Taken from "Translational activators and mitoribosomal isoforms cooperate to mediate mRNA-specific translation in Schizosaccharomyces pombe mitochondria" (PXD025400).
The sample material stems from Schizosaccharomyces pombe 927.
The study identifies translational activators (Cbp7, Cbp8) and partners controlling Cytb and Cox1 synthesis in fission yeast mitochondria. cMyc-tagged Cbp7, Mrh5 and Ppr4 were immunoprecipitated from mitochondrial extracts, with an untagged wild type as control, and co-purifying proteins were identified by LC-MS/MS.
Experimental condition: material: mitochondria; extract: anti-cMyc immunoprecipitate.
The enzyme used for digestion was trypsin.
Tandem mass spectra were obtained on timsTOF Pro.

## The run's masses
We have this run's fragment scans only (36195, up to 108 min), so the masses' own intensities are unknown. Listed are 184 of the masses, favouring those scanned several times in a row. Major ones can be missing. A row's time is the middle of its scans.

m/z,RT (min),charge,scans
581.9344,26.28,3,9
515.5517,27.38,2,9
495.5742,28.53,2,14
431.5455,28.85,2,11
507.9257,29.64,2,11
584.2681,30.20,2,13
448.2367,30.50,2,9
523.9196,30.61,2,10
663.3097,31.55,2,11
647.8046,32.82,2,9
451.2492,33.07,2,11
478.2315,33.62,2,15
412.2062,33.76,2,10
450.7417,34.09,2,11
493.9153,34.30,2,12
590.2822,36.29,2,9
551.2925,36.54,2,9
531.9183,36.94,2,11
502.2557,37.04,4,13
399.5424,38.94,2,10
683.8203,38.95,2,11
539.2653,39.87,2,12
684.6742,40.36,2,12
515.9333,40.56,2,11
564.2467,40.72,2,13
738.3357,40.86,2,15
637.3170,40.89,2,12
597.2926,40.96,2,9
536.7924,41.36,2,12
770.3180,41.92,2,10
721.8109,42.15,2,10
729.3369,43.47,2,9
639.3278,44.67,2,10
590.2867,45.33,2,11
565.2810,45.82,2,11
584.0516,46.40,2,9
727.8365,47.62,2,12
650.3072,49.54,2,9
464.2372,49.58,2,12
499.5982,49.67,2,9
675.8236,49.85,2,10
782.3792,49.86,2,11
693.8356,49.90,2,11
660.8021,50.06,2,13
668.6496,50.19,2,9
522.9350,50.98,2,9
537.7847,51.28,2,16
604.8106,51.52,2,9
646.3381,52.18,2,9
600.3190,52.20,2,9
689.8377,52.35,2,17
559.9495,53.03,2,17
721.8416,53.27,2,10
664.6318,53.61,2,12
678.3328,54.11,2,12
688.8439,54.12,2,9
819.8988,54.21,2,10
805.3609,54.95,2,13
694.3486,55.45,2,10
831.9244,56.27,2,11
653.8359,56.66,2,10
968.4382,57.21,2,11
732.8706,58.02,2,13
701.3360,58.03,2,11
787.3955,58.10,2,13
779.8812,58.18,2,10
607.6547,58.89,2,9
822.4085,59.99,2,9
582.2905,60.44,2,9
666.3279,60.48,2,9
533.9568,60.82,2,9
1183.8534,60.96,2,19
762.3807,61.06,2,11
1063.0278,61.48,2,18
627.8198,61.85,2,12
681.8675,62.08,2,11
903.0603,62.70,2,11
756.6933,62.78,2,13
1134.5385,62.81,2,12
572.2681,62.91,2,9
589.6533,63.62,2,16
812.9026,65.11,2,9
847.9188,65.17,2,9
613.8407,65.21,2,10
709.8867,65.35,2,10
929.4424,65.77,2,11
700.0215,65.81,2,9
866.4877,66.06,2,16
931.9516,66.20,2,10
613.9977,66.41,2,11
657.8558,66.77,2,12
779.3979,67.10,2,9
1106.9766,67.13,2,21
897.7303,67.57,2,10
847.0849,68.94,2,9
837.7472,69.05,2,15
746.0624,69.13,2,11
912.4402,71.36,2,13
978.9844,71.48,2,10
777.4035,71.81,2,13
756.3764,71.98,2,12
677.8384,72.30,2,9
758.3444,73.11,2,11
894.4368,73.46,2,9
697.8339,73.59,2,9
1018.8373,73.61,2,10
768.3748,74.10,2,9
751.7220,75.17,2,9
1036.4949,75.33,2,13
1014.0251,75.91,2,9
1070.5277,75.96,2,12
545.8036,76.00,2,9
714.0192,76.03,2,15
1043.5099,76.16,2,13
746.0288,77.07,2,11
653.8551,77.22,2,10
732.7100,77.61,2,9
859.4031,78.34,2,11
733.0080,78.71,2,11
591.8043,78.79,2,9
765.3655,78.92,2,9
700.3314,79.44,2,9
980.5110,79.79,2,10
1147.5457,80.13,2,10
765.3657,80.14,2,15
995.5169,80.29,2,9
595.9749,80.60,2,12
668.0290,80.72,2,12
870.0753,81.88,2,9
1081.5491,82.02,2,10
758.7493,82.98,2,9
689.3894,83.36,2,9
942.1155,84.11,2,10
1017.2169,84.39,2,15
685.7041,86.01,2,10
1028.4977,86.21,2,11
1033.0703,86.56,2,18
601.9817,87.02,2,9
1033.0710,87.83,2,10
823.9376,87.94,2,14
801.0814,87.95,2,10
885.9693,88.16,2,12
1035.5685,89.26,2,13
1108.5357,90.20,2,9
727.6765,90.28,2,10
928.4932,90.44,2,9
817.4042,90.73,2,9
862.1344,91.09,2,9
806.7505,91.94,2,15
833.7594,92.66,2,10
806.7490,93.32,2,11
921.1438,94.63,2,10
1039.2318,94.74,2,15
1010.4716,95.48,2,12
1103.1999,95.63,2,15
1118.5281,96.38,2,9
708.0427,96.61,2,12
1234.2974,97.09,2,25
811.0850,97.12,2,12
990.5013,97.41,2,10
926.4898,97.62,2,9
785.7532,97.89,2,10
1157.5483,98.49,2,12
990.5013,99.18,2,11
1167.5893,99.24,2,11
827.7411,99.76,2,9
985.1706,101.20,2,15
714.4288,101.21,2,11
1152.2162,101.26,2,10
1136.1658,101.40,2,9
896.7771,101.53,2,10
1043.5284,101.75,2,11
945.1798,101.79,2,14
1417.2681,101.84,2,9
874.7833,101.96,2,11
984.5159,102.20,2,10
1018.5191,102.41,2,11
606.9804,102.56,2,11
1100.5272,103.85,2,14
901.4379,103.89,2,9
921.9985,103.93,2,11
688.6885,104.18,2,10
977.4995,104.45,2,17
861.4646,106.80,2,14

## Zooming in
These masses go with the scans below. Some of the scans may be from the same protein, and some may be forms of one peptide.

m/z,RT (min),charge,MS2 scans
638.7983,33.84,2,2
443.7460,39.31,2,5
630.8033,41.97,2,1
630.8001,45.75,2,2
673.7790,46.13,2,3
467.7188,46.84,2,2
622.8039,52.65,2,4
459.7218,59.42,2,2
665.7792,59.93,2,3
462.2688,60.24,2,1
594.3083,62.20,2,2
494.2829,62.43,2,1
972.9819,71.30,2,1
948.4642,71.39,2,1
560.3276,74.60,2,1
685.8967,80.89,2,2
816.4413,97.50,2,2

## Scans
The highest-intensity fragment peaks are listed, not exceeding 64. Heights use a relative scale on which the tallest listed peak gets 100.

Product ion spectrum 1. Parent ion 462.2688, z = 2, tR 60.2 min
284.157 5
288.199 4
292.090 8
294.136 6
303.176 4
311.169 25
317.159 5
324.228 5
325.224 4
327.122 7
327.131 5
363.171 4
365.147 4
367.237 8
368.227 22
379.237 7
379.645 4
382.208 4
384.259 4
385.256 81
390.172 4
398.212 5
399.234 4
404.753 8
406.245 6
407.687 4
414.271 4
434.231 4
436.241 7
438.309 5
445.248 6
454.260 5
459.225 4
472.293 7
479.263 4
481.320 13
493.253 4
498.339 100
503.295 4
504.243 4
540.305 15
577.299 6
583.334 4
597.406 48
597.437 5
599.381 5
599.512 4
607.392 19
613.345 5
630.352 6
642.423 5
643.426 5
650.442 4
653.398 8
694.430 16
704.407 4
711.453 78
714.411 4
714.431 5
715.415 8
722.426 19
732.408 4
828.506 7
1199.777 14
Interpreted peaks:
y2	288.199
y3	385.256
y4	498.339
y5	597.406
y6	711.453
y7^2	404.753
b3	327.131
y3-NH3	368.227
y4-NH3	481.320
y6-NH3	694.430
internal PNV	311.169
internal LPI	324.228
Best match: DPNVLPIR
Confidence: confident

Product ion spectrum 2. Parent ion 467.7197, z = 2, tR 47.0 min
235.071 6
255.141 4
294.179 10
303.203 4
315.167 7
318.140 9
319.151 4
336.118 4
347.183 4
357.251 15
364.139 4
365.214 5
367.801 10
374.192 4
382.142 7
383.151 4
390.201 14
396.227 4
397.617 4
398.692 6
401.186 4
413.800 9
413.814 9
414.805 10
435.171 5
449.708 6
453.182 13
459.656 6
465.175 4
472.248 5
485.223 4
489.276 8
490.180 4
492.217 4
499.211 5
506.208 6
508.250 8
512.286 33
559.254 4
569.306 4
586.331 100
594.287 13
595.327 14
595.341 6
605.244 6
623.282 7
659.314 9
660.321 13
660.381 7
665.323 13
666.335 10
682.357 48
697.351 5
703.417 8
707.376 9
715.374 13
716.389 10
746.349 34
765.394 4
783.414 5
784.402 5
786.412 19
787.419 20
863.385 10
Interpreted peaks:
y2	294.179
y3	365.214
y4	512.286
y5	659.314
y6	746.349
Best match: STSM(+15.99)FAFK
Confidence: probable

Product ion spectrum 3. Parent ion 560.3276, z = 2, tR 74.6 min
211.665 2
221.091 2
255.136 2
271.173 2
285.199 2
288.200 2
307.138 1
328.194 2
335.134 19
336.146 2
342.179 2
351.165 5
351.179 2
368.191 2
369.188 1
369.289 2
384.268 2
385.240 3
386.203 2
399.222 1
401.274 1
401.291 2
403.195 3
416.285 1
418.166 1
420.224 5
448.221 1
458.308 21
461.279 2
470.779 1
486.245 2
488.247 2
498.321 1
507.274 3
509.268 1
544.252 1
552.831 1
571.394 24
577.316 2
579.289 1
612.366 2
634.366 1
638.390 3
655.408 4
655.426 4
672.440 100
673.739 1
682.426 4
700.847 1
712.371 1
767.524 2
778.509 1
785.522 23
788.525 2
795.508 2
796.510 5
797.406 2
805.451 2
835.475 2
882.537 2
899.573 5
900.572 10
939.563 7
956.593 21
Interpreted peaks:
y2	288.200
y3	401.291
y4	458.308
y5	571.394
y6	672.440
y7	785.522
y8	899.573
y9	956.593
b2	221.091
b3	335.134
b4	448.221
y2-NH3	271.173
y3-NH3	384.268
y6-NH3	655.408
y7-H2O	767.524
y8-NH3	882.537
y9-NH3	939.563
a3	307.138
a4	420.224
internal GNIT	386.203
Best match: YGNITLGLIR
Confidence: confident

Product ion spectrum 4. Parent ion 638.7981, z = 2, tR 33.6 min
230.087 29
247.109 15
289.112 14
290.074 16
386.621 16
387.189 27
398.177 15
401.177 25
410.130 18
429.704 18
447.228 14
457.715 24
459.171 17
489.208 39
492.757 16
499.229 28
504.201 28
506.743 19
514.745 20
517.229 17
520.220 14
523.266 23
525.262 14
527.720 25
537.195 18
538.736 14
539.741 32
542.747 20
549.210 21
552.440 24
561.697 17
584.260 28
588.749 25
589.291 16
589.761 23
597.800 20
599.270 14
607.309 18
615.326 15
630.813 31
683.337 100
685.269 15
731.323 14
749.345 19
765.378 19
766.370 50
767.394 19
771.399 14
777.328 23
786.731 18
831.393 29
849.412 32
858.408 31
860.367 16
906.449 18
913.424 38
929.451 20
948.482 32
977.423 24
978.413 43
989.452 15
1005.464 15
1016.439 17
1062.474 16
Interpreted peaks:
y7	683.337
y9^2	489.208
b4	447.228
y8-CH4SO	766.370
b8-H2O	777.328
Best match: VTVM(+15.99)M(+15.99)GGSAYTK
Confidence: probable

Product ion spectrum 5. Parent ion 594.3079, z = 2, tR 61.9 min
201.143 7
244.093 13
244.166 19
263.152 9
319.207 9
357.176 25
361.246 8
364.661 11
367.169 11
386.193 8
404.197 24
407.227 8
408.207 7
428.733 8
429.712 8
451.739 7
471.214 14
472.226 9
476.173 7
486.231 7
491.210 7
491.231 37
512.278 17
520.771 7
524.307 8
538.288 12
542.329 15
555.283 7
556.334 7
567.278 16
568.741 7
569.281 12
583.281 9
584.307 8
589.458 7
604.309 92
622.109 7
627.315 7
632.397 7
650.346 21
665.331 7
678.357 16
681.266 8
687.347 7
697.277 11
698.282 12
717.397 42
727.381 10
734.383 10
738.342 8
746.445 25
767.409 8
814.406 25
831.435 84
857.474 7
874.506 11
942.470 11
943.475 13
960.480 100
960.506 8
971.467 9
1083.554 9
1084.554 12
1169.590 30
Interpreted peaks:
y2	244.166
y3	404.197
y4	491.231
y5	604.309
y6	717.397
y7	831.435
y8	960.480
b3	357.176
b4	471.214
b5	584.307
y7-NH3	814.406
y8-H2O	942.470
y8-NH3^2	472.226
b5-NH3	567.278
internal EN	244.093
Best match: NLENLISC(+57.02)PK
Confidence: confident

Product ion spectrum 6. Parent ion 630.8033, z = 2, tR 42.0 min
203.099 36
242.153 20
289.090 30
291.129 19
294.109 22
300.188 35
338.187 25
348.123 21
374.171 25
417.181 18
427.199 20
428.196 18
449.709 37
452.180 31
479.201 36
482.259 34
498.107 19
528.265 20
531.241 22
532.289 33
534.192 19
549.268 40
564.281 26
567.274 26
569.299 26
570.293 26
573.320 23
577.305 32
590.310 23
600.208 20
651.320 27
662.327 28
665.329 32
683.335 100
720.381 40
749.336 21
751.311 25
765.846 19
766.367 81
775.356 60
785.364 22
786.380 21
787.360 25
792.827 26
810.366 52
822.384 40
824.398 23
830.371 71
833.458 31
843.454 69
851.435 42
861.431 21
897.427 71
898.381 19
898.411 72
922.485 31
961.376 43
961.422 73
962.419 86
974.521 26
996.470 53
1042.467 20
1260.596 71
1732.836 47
Interpreted peaks:
y4	482.259
y5	569.299
y7	683.335
y8	830.371
y9	961.422
b3	300.188
y7-H2O	665.329
y8-CH4SO	766.367
y10-H2O	1042.467
b9-CH4SO	786.380
parent	1260.596
y9 iso1	962.419
Best match: VTVMM(+15.99)GGSAYTK
Confidence: probable

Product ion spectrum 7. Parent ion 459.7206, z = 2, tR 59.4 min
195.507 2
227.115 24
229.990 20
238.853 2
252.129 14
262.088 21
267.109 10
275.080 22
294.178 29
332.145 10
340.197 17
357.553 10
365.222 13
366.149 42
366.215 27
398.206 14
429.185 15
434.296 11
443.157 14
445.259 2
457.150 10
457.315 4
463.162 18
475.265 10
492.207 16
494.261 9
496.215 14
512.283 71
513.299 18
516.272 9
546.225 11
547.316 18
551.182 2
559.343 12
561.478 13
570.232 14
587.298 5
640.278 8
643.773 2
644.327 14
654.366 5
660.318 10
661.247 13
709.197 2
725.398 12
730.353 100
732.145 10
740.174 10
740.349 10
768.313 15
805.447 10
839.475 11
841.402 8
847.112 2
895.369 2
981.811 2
Relative to scan 2, the neutral mass is about 16.00 Da lighter. The peaks in common include scan 2's y2, y3 and y4. Shifted by that mass: that scan's y6 to 730.353.
Interpreted peaks:
y2	294.178
y3	365.222
y4	512.283
y6	730.353
internal SMF	366.149
Best match: STSMFAFK
Confidence: probable

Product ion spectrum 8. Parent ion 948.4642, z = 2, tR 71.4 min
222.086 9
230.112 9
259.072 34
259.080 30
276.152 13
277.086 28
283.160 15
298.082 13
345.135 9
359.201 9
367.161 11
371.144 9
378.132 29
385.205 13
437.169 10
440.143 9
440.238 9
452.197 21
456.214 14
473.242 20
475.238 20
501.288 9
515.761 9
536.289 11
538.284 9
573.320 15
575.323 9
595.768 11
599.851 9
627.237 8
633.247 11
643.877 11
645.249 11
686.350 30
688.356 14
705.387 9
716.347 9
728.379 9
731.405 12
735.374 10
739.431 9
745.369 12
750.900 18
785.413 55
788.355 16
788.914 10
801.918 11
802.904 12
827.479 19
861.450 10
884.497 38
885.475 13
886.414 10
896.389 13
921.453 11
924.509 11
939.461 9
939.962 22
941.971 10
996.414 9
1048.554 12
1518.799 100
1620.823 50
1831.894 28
Interpreted peaks:
y3	473.242
y5	686.350
y6	785.413
y7	884.497
y13	1518.799
b2	277.086
b3	378.132
y3-NH3	456.214
y8-NH3^2	515.761
y13-H2O^2	750.900
y14-NH3^2	801.918
b2-H2O	259.072
b6-H2O	645.249
parent-H2O^2	939.461
parent-NH3^2	939.962
Best match: M(+15.99)ETPTSSVYVVNVYYK
Confidence: probable

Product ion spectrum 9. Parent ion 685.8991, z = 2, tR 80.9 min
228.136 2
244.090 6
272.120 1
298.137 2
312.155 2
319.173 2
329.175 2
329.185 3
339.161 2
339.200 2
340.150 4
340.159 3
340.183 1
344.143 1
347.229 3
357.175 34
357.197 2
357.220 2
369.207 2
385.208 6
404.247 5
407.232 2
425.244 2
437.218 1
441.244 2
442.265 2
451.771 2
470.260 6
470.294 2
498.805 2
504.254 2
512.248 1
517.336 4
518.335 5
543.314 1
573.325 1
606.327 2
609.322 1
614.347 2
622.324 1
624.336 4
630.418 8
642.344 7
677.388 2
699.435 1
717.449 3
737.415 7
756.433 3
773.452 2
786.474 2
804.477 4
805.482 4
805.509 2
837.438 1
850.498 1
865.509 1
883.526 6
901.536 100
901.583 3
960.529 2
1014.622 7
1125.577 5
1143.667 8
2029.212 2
Interpreted peaks:
y3	347.229
y4	404.247
y5	517.336
y6	630.418
y7	717.449
y8	804.477
y9	901.536
y10	1014.622
y11	1143.667
b2	228.136
b3	357.175
b4	470.260
y7-H2O	699.435
y8-H2O	786.474
y9-H2O	883.526
y9-H2O^2	442.265
y10-H2O^2	498.805
b3-H2O	339.161
b3-NH3	340.150
b8-NH3	837.438
a3	329.185
parent-NH3^2	677.388
internal IPSS	385.208
Best match: LNEIPSSILGSIK
Confidence: confident

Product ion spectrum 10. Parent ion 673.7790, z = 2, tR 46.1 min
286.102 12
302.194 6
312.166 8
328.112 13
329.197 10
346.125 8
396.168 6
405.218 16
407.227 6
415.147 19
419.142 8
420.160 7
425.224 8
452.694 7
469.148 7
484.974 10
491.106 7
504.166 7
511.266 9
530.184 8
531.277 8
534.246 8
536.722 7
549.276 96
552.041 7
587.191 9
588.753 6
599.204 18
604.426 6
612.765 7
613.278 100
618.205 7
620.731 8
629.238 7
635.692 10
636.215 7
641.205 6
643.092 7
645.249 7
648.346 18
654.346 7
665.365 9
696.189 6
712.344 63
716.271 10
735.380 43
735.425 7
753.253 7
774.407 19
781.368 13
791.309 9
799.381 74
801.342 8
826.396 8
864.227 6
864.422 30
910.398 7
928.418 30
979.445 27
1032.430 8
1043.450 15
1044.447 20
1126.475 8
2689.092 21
Interpreted peaks:
y5	613.278
y6	712.344
y7	799.381
y8	928.418
y9	1043.450
b4	419.142
b8	791.309
y5-CH4SO	549.276
y6-CH4SO	648.346
y7-CH4SO	735.380
y7-H2O	781.368
y8-CH4SO	864.422
y9-CH4SO	979.445
b3-H2O	286.102
b7-H2O	716.271
internal TDE	346.125
Best match: DSTDESVGSFM(+15.99)R
Confidence: confident

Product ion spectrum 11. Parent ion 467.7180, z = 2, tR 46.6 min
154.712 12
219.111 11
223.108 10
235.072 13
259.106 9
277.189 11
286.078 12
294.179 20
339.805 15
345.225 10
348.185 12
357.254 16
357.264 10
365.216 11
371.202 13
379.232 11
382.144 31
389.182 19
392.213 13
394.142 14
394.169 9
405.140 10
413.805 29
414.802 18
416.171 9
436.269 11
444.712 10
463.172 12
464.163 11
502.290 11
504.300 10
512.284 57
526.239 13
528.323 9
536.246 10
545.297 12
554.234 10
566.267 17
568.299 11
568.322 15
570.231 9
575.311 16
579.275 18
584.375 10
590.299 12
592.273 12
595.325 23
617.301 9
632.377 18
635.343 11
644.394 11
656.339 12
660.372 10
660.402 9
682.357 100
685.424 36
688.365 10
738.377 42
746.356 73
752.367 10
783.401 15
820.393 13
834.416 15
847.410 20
Same precursor as scan 2 and at about the same time. The peaks in common include that scan's y2, y3, y4 and y6.
Interpreted peaks:
y2	294.179
y3	365.216
y4	512.284
y6	746.356
y7	847.410
b5	570.231
y3-NH3	348.185
y5-CH4SO	595.325
y6-CH4SO	682.357
y7-CH4SO	783.401
b4-H2O	405.140
Best match: STSM(+15.99)FAFK
Confidence: confident

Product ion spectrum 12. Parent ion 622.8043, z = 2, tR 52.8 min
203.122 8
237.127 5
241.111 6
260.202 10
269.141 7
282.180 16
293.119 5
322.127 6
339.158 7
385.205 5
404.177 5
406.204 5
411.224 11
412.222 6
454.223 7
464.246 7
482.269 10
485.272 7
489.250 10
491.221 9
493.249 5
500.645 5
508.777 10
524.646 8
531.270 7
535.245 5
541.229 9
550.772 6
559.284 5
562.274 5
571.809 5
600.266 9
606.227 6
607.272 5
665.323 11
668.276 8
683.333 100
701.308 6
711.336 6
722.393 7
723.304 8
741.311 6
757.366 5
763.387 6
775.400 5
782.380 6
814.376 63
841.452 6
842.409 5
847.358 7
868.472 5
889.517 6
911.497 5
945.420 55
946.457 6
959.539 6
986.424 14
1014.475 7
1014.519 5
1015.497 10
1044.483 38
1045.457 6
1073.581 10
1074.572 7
Against scan 6, the neutral mass is about 16.00 Da lighter. The peaks in common include that scan's y4 and y7. Shifted by that mass: scan 6's y8 to 814.376, y9 to 945.420.
Interpreted peaks:
y3	411.224
y4	482.269
y7	683.333
y8	814.376
y9	945.420
y10	1044.483
b5	562.274
y4-H2O	464.246
y7-H2O	665.323
b3-H2O	282.180
Best match: VTVMMGGSAYTK
Confidence: confident

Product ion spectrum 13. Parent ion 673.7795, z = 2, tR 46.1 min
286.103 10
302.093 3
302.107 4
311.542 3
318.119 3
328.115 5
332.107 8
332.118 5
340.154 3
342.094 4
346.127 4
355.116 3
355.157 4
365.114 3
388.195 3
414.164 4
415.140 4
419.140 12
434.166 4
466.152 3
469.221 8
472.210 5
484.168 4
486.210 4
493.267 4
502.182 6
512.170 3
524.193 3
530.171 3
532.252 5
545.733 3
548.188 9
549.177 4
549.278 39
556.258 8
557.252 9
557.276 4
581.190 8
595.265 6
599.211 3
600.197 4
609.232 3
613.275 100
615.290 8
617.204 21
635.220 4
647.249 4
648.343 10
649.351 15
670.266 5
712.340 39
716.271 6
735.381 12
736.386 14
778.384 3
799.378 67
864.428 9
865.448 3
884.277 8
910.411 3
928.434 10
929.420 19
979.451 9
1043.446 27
The same precursor as scan 10 and at about the same time. The peaks in common include that scan's b4, y5, y6, y7, y8 and y9.
Interpreted peaks:
y3	469.221
y4	556.258
y5	613.275
y6	712.340
y7	799.378
y8	928.434
y9	1043.446
b4	419.140
b5	548.188
b6	635.220
y5-CH4SO	549.278
y5-H2O	595.265
y6-CH4SO	648.343
y7-CH4SO	735.381
y8-CH4SO	864.428
y8-H2O	910.411
y9-CH4SO	979.451
b3-H2O	286.103
b5-H2O	530.171
b6-H2O	617.204
b7-H2O	716.271
internal TDE-H2O	328.115
internal DES	332.107
internal TDE	346.127
Best match: DSTDESVGSFM(+15.99)R
Confidence: confident

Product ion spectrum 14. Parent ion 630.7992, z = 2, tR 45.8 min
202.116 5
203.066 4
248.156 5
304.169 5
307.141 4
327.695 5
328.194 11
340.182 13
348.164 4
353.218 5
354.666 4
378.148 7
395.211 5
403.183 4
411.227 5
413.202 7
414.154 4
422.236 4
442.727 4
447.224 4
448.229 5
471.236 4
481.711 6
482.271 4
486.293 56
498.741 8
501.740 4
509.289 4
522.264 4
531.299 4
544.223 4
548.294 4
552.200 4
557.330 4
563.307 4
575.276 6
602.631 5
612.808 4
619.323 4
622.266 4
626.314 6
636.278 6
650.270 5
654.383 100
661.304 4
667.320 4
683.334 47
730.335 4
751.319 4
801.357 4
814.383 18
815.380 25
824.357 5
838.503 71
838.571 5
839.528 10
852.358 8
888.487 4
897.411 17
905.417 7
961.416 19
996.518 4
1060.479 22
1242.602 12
Relative to scan 12, this peptide measures about 15.99 Da heavier. Shared peaks include that scan's y3, y7 and y8. Moved by the same mass: scan 12's y9 to 961.416, y10 to 1060.479.
Interpreted peaks:
y2	248.156
y3	411.227
y6	626.314
y7	683.334
y8	814.383
y9	961.416
y10	1060.479
b4	447.224
y9-CH4SO	897.411
Best match: VTVM(+15.99)MGGSAYTK
Confidence: confident

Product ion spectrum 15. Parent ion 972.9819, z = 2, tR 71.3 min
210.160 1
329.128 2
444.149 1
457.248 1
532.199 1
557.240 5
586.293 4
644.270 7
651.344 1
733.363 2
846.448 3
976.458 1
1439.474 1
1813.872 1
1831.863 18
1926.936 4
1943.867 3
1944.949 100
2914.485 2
Interpreted peaks:
y4	457.248
y5	586.293
y6	733.363
y7	846.448
y12^2	651.344
y17	1831.863
b5	557.240
b6	644.270
y17-H2O	1813.872
parent	1944.949
internal PC(+57.02)A	329.128
Best match: IPC(+57.02)ADSPTGTVLFEQGPR
Confidence: probable

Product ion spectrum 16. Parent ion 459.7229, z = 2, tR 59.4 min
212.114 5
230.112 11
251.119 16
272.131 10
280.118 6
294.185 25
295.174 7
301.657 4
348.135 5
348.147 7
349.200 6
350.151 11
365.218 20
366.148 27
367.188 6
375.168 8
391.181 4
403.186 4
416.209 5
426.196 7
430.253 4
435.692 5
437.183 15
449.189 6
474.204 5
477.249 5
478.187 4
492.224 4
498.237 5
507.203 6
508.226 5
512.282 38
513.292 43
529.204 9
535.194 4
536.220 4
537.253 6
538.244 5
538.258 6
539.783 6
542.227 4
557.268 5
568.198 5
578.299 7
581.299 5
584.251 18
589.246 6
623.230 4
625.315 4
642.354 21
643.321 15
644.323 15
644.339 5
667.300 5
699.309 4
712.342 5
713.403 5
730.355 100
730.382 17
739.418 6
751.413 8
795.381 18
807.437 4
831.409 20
Same precursor as scan 7 and at about the same time. The peaks in common include that scan's y2, y3, y4 and y6.
Interpreted peaks:
y2	294.185
y3	365.218
y4	512.282
y5	643.321
y6	730.355
y7	831.409
y7^2	416.209
y6-H2O	712.342
b5-H2O	536.220
internal SMF-H2O	348.135
internal MFA	350.151
internal SMF	366.148
internal SMFA	437.183
Best match: STSMFAFK
Confidence: confident

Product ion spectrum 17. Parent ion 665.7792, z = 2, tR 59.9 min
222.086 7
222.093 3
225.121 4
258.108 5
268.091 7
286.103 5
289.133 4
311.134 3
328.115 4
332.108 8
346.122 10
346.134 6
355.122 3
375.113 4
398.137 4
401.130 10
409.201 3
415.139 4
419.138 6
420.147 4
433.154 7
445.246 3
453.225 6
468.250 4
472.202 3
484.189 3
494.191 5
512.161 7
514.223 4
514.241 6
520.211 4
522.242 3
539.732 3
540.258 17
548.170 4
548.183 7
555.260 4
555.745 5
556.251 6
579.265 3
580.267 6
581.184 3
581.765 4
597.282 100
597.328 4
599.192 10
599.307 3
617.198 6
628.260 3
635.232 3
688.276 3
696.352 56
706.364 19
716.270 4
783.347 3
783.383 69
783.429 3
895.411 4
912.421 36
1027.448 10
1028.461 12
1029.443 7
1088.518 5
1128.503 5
Against scan 10, this peptide measures about 16.00 Da lighter. Recurring here: that scan's b4. Shifted by that mass: scan 10's y5 to 597.282, y6 to 696.352, y7 to 783.383, y8 to 912.421, y9 to 1027.448.
Interpreted peaks:
y3	453.225
y4	540.258
y5	597.282
y6	696.352
y7	783.383
y8	912.421
y9	1027.448
y9^2	514.223
y10	1128.503
b4	419.138
b5	548.183
y2-NH3	289.133
y4-H2O	522.242
y5-H2O	579.265
y8-NH3	895.411
y10-H2O^2	555.745
b3-H2O	286.103
b4-H2O	401.130
b6-H2O	617.198
b7-H2O	716.270
internal TDE-H2O	328.115
internal DES	332.108
internal TDE	346.122
internal STDE	433.154
y10-H2O^2 iso1	556.251
y9 iso1	1028.461
Best match: DSTDESVGSFMR
Confidence: confident

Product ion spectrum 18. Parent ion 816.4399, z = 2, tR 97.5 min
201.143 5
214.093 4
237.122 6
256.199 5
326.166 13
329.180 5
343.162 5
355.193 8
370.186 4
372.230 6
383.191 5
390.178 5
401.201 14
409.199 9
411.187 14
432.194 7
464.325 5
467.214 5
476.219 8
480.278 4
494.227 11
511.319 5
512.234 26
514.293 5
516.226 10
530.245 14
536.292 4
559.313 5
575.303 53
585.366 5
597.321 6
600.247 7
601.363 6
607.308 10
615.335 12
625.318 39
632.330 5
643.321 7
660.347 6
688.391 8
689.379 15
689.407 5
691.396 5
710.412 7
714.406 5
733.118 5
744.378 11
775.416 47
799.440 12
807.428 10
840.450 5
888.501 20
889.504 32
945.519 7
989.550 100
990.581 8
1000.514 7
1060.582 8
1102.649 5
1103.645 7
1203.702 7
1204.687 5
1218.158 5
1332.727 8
Interpreted peaks:
y5	575.303
y6	688.391
y7	775.416
y8	888.501
y9	989.550
y10	1102.649
y12	1332.727
b5	530.245
b6	643.321
b7	744.378
y13-H2O^2	714.406
b4-H2O	411.187
b5-H2O	512.234
b6-H2O	625.318
a6	615.335
parent-H2O^2	807.428
internal GIET	401.201
Best match: EGIETITLSIADELK
Confidence: confident

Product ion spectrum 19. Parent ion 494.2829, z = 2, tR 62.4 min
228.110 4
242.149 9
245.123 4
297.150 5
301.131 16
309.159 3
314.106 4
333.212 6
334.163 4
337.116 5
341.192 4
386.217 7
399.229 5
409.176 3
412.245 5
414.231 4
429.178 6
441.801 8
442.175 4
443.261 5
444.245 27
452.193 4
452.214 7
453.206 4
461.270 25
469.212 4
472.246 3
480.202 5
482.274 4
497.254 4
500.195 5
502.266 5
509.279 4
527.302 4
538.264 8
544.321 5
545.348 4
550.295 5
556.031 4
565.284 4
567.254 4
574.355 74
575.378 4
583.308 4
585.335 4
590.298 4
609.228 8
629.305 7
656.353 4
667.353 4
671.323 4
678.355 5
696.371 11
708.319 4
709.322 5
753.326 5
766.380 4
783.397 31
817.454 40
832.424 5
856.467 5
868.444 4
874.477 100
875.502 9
Interpreted peaks:
y3	333.212
y4	461.270
y5	574.355
y7	817.454
y8	874.477
b5	527.302
y4-H2O	443.261
y4-NH3	444.245
y8-H2O	856.467
internal LQ	242.149
internal GGW	301.131
Best match: LGGWLQSVK
Confidence: confident

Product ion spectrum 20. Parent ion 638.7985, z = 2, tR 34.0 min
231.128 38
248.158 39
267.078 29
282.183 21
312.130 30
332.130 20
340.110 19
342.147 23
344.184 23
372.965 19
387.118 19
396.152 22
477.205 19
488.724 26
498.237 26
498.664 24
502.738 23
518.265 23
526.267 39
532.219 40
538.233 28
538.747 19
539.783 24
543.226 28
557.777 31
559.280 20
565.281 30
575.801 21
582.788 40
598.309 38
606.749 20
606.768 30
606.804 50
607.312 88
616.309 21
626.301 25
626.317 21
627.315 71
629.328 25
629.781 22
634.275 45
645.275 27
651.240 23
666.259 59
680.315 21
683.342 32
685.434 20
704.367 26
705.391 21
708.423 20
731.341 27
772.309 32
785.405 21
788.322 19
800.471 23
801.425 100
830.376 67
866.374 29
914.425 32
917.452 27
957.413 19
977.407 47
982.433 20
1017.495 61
Relative to scan 6, the neutral mass is about 15.99 Da heavier. Recurring here: that scan's y7 and y8. Shifted by that mass: that scan's y9 to 977.407.
Interpreted peaks:
y2	248.158
y6	626.317
y7	683.342
y8	830.376
y9	977.407
y10^2	538.747
b9	866.374
b3-H2O	282.183
b8-CH4SO	731.341
parent-CH4SO^2	606.804
Best match: VTVM(+15.99)M(+15.99)GGSAYTK
Confidence: probable

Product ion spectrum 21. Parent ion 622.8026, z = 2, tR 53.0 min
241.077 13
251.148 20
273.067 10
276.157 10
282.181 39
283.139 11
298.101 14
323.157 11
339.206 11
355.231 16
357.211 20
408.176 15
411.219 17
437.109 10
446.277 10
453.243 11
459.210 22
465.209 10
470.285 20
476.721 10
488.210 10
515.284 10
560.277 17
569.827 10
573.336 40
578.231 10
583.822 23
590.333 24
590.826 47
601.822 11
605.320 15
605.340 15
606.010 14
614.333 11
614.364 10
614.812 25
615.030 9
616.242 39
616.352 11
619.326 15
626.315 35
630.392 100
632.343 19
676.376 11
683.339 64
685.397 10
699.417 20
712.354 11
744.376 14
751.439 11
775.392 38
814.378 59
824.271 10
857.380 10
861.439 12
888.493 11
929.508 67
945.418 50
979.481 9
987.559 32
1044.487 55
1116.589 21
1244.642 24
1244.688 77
The same precursor as scan 12 and at about the same time. Shared peaks include scan 12's y7, y8, y9 and y10.
Interpreted peaks:
y6	626.315
y7	683.339
y8	814.378
y9	945.418
y10	1044.487
b3-H2O	282.181
Best match: VTVMMGGSAYTK
Confidence: confident

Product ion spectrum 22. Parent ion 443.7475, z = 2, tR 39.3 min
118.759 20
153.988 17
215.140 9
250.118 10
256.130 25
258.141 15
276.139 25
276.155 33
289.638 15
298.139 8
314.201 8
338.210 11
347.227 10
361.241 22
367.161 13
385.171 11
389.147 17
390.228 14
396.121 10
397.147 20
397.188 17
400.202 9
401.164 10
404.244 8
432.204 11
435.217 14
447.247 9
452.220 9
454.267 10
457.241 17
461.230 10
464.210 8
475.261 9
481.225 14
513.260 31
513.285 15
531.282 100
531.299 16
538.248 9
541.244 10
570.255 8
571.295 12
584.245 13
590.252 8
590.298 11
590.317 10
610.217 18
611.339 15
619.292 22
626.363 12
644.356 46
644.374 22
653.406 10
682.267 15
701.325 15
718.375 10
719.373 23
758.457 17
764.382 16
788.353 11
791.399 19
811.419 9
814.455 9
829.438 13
Interpreted peaks: none
Best match: unassigned

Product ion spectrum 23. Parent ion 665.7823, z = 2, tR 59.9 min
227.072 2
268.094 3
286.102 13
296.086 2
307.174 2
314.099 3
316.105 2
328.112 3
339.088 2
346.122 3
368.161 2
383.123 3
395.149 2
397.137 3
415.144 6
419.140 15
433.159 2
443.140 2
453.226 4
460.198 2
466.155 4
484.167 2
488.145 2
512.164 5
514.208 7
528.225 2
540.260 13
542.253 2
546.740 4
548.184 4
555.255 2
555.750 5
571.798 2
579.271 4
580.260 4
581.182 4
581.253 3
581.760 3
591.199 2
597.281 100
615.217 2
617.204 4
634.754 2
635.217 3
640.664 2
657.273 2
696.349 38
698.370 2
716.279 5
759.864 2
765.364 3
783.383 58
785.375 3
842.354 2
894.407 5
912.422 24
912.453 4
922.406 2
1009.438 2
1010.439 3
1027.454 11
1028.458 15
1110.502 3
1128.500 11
The same precursor as scan 17 and at about the same time. The peaks in common include scan 17's y3, y4, y5, y6, y7, y8, y9 and y10.
Interpreted peaks:
y3	453.226
y4	540.260
y5	597.281
y6	696.349
y7	783.383
y8	912.422
y9	1027.454
y10	1128.500
b4	419.140
b5	548.184
b6	635.217
y5-H2O	579.271
y5-NH3	580.260
y7-H2O	765.364
y8-H2O	894.407
y9-H2O	1009.438
y10-H2O	1110.502
y10-H2O^2	555.750
b3-H2O	286.102
b6-H2O	617.204
b7-H2O	716.279
parent-NH3^2	657.273
internal TDE-H2O	328.112
internal TDE	346.122
internal STDE	433.159
Best match: DSTDESVGSFMR
Confidence: confident

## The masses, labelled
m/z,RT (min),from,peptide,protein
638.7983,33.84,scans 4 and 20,VTVM(+15.99)M(+15.99)GGSAYTK,hem14
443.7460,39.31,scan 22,not assigned,-
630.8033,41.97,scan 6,VTVMM(+15.99)GGSAYTK,hem14
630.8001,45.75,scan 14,VTVM(+15.99)MGGSAYTK,hem14
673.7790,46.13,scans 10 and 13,DSTDESVGSFM(+15.99)R,hem14
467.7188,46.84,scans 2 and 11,STSM(+15.99)FAFK,hem14
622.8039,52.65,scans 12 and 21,VTVMMGGSAYTK,hem14
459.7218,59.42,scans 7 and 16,STSMFAFK,hem14
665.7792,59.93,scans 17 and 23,DSTDESVGSFMR,hem14
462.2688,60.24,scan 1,DPNVLPIR,hem14
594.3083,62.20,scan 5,NLENLISC(+57.02)PK,hem14
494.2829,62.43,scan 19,LGGWLQSVK,hem14
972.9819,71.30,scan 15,IPC(+57.02)ADSPTGTVLFEQGPR,hem14
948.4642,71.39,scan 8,M(+15.99)ETPTSSVYVVNVYYK,hem14
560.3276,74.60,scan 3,YGNITLGLIR,hem14
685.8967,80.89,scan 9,LNEIPSSILGSIK,hem14
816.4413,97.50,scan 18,EGIETITLSIADELK,hem14

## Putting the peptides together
- Scans 1, 2, 3, 4, 5, 6, 7, 8, 9, 10, 11, 12, 13, 14, 15, 16, 17, 18, 19, 20, 21 and 23: 11 peptides of Protoporphyrinogen oxidase (hem14, Q10062). These scans cover residues 37-63, 109-121, 146-157, 201-210, 244-266, 309-342 and 377-388 of its 490 residues.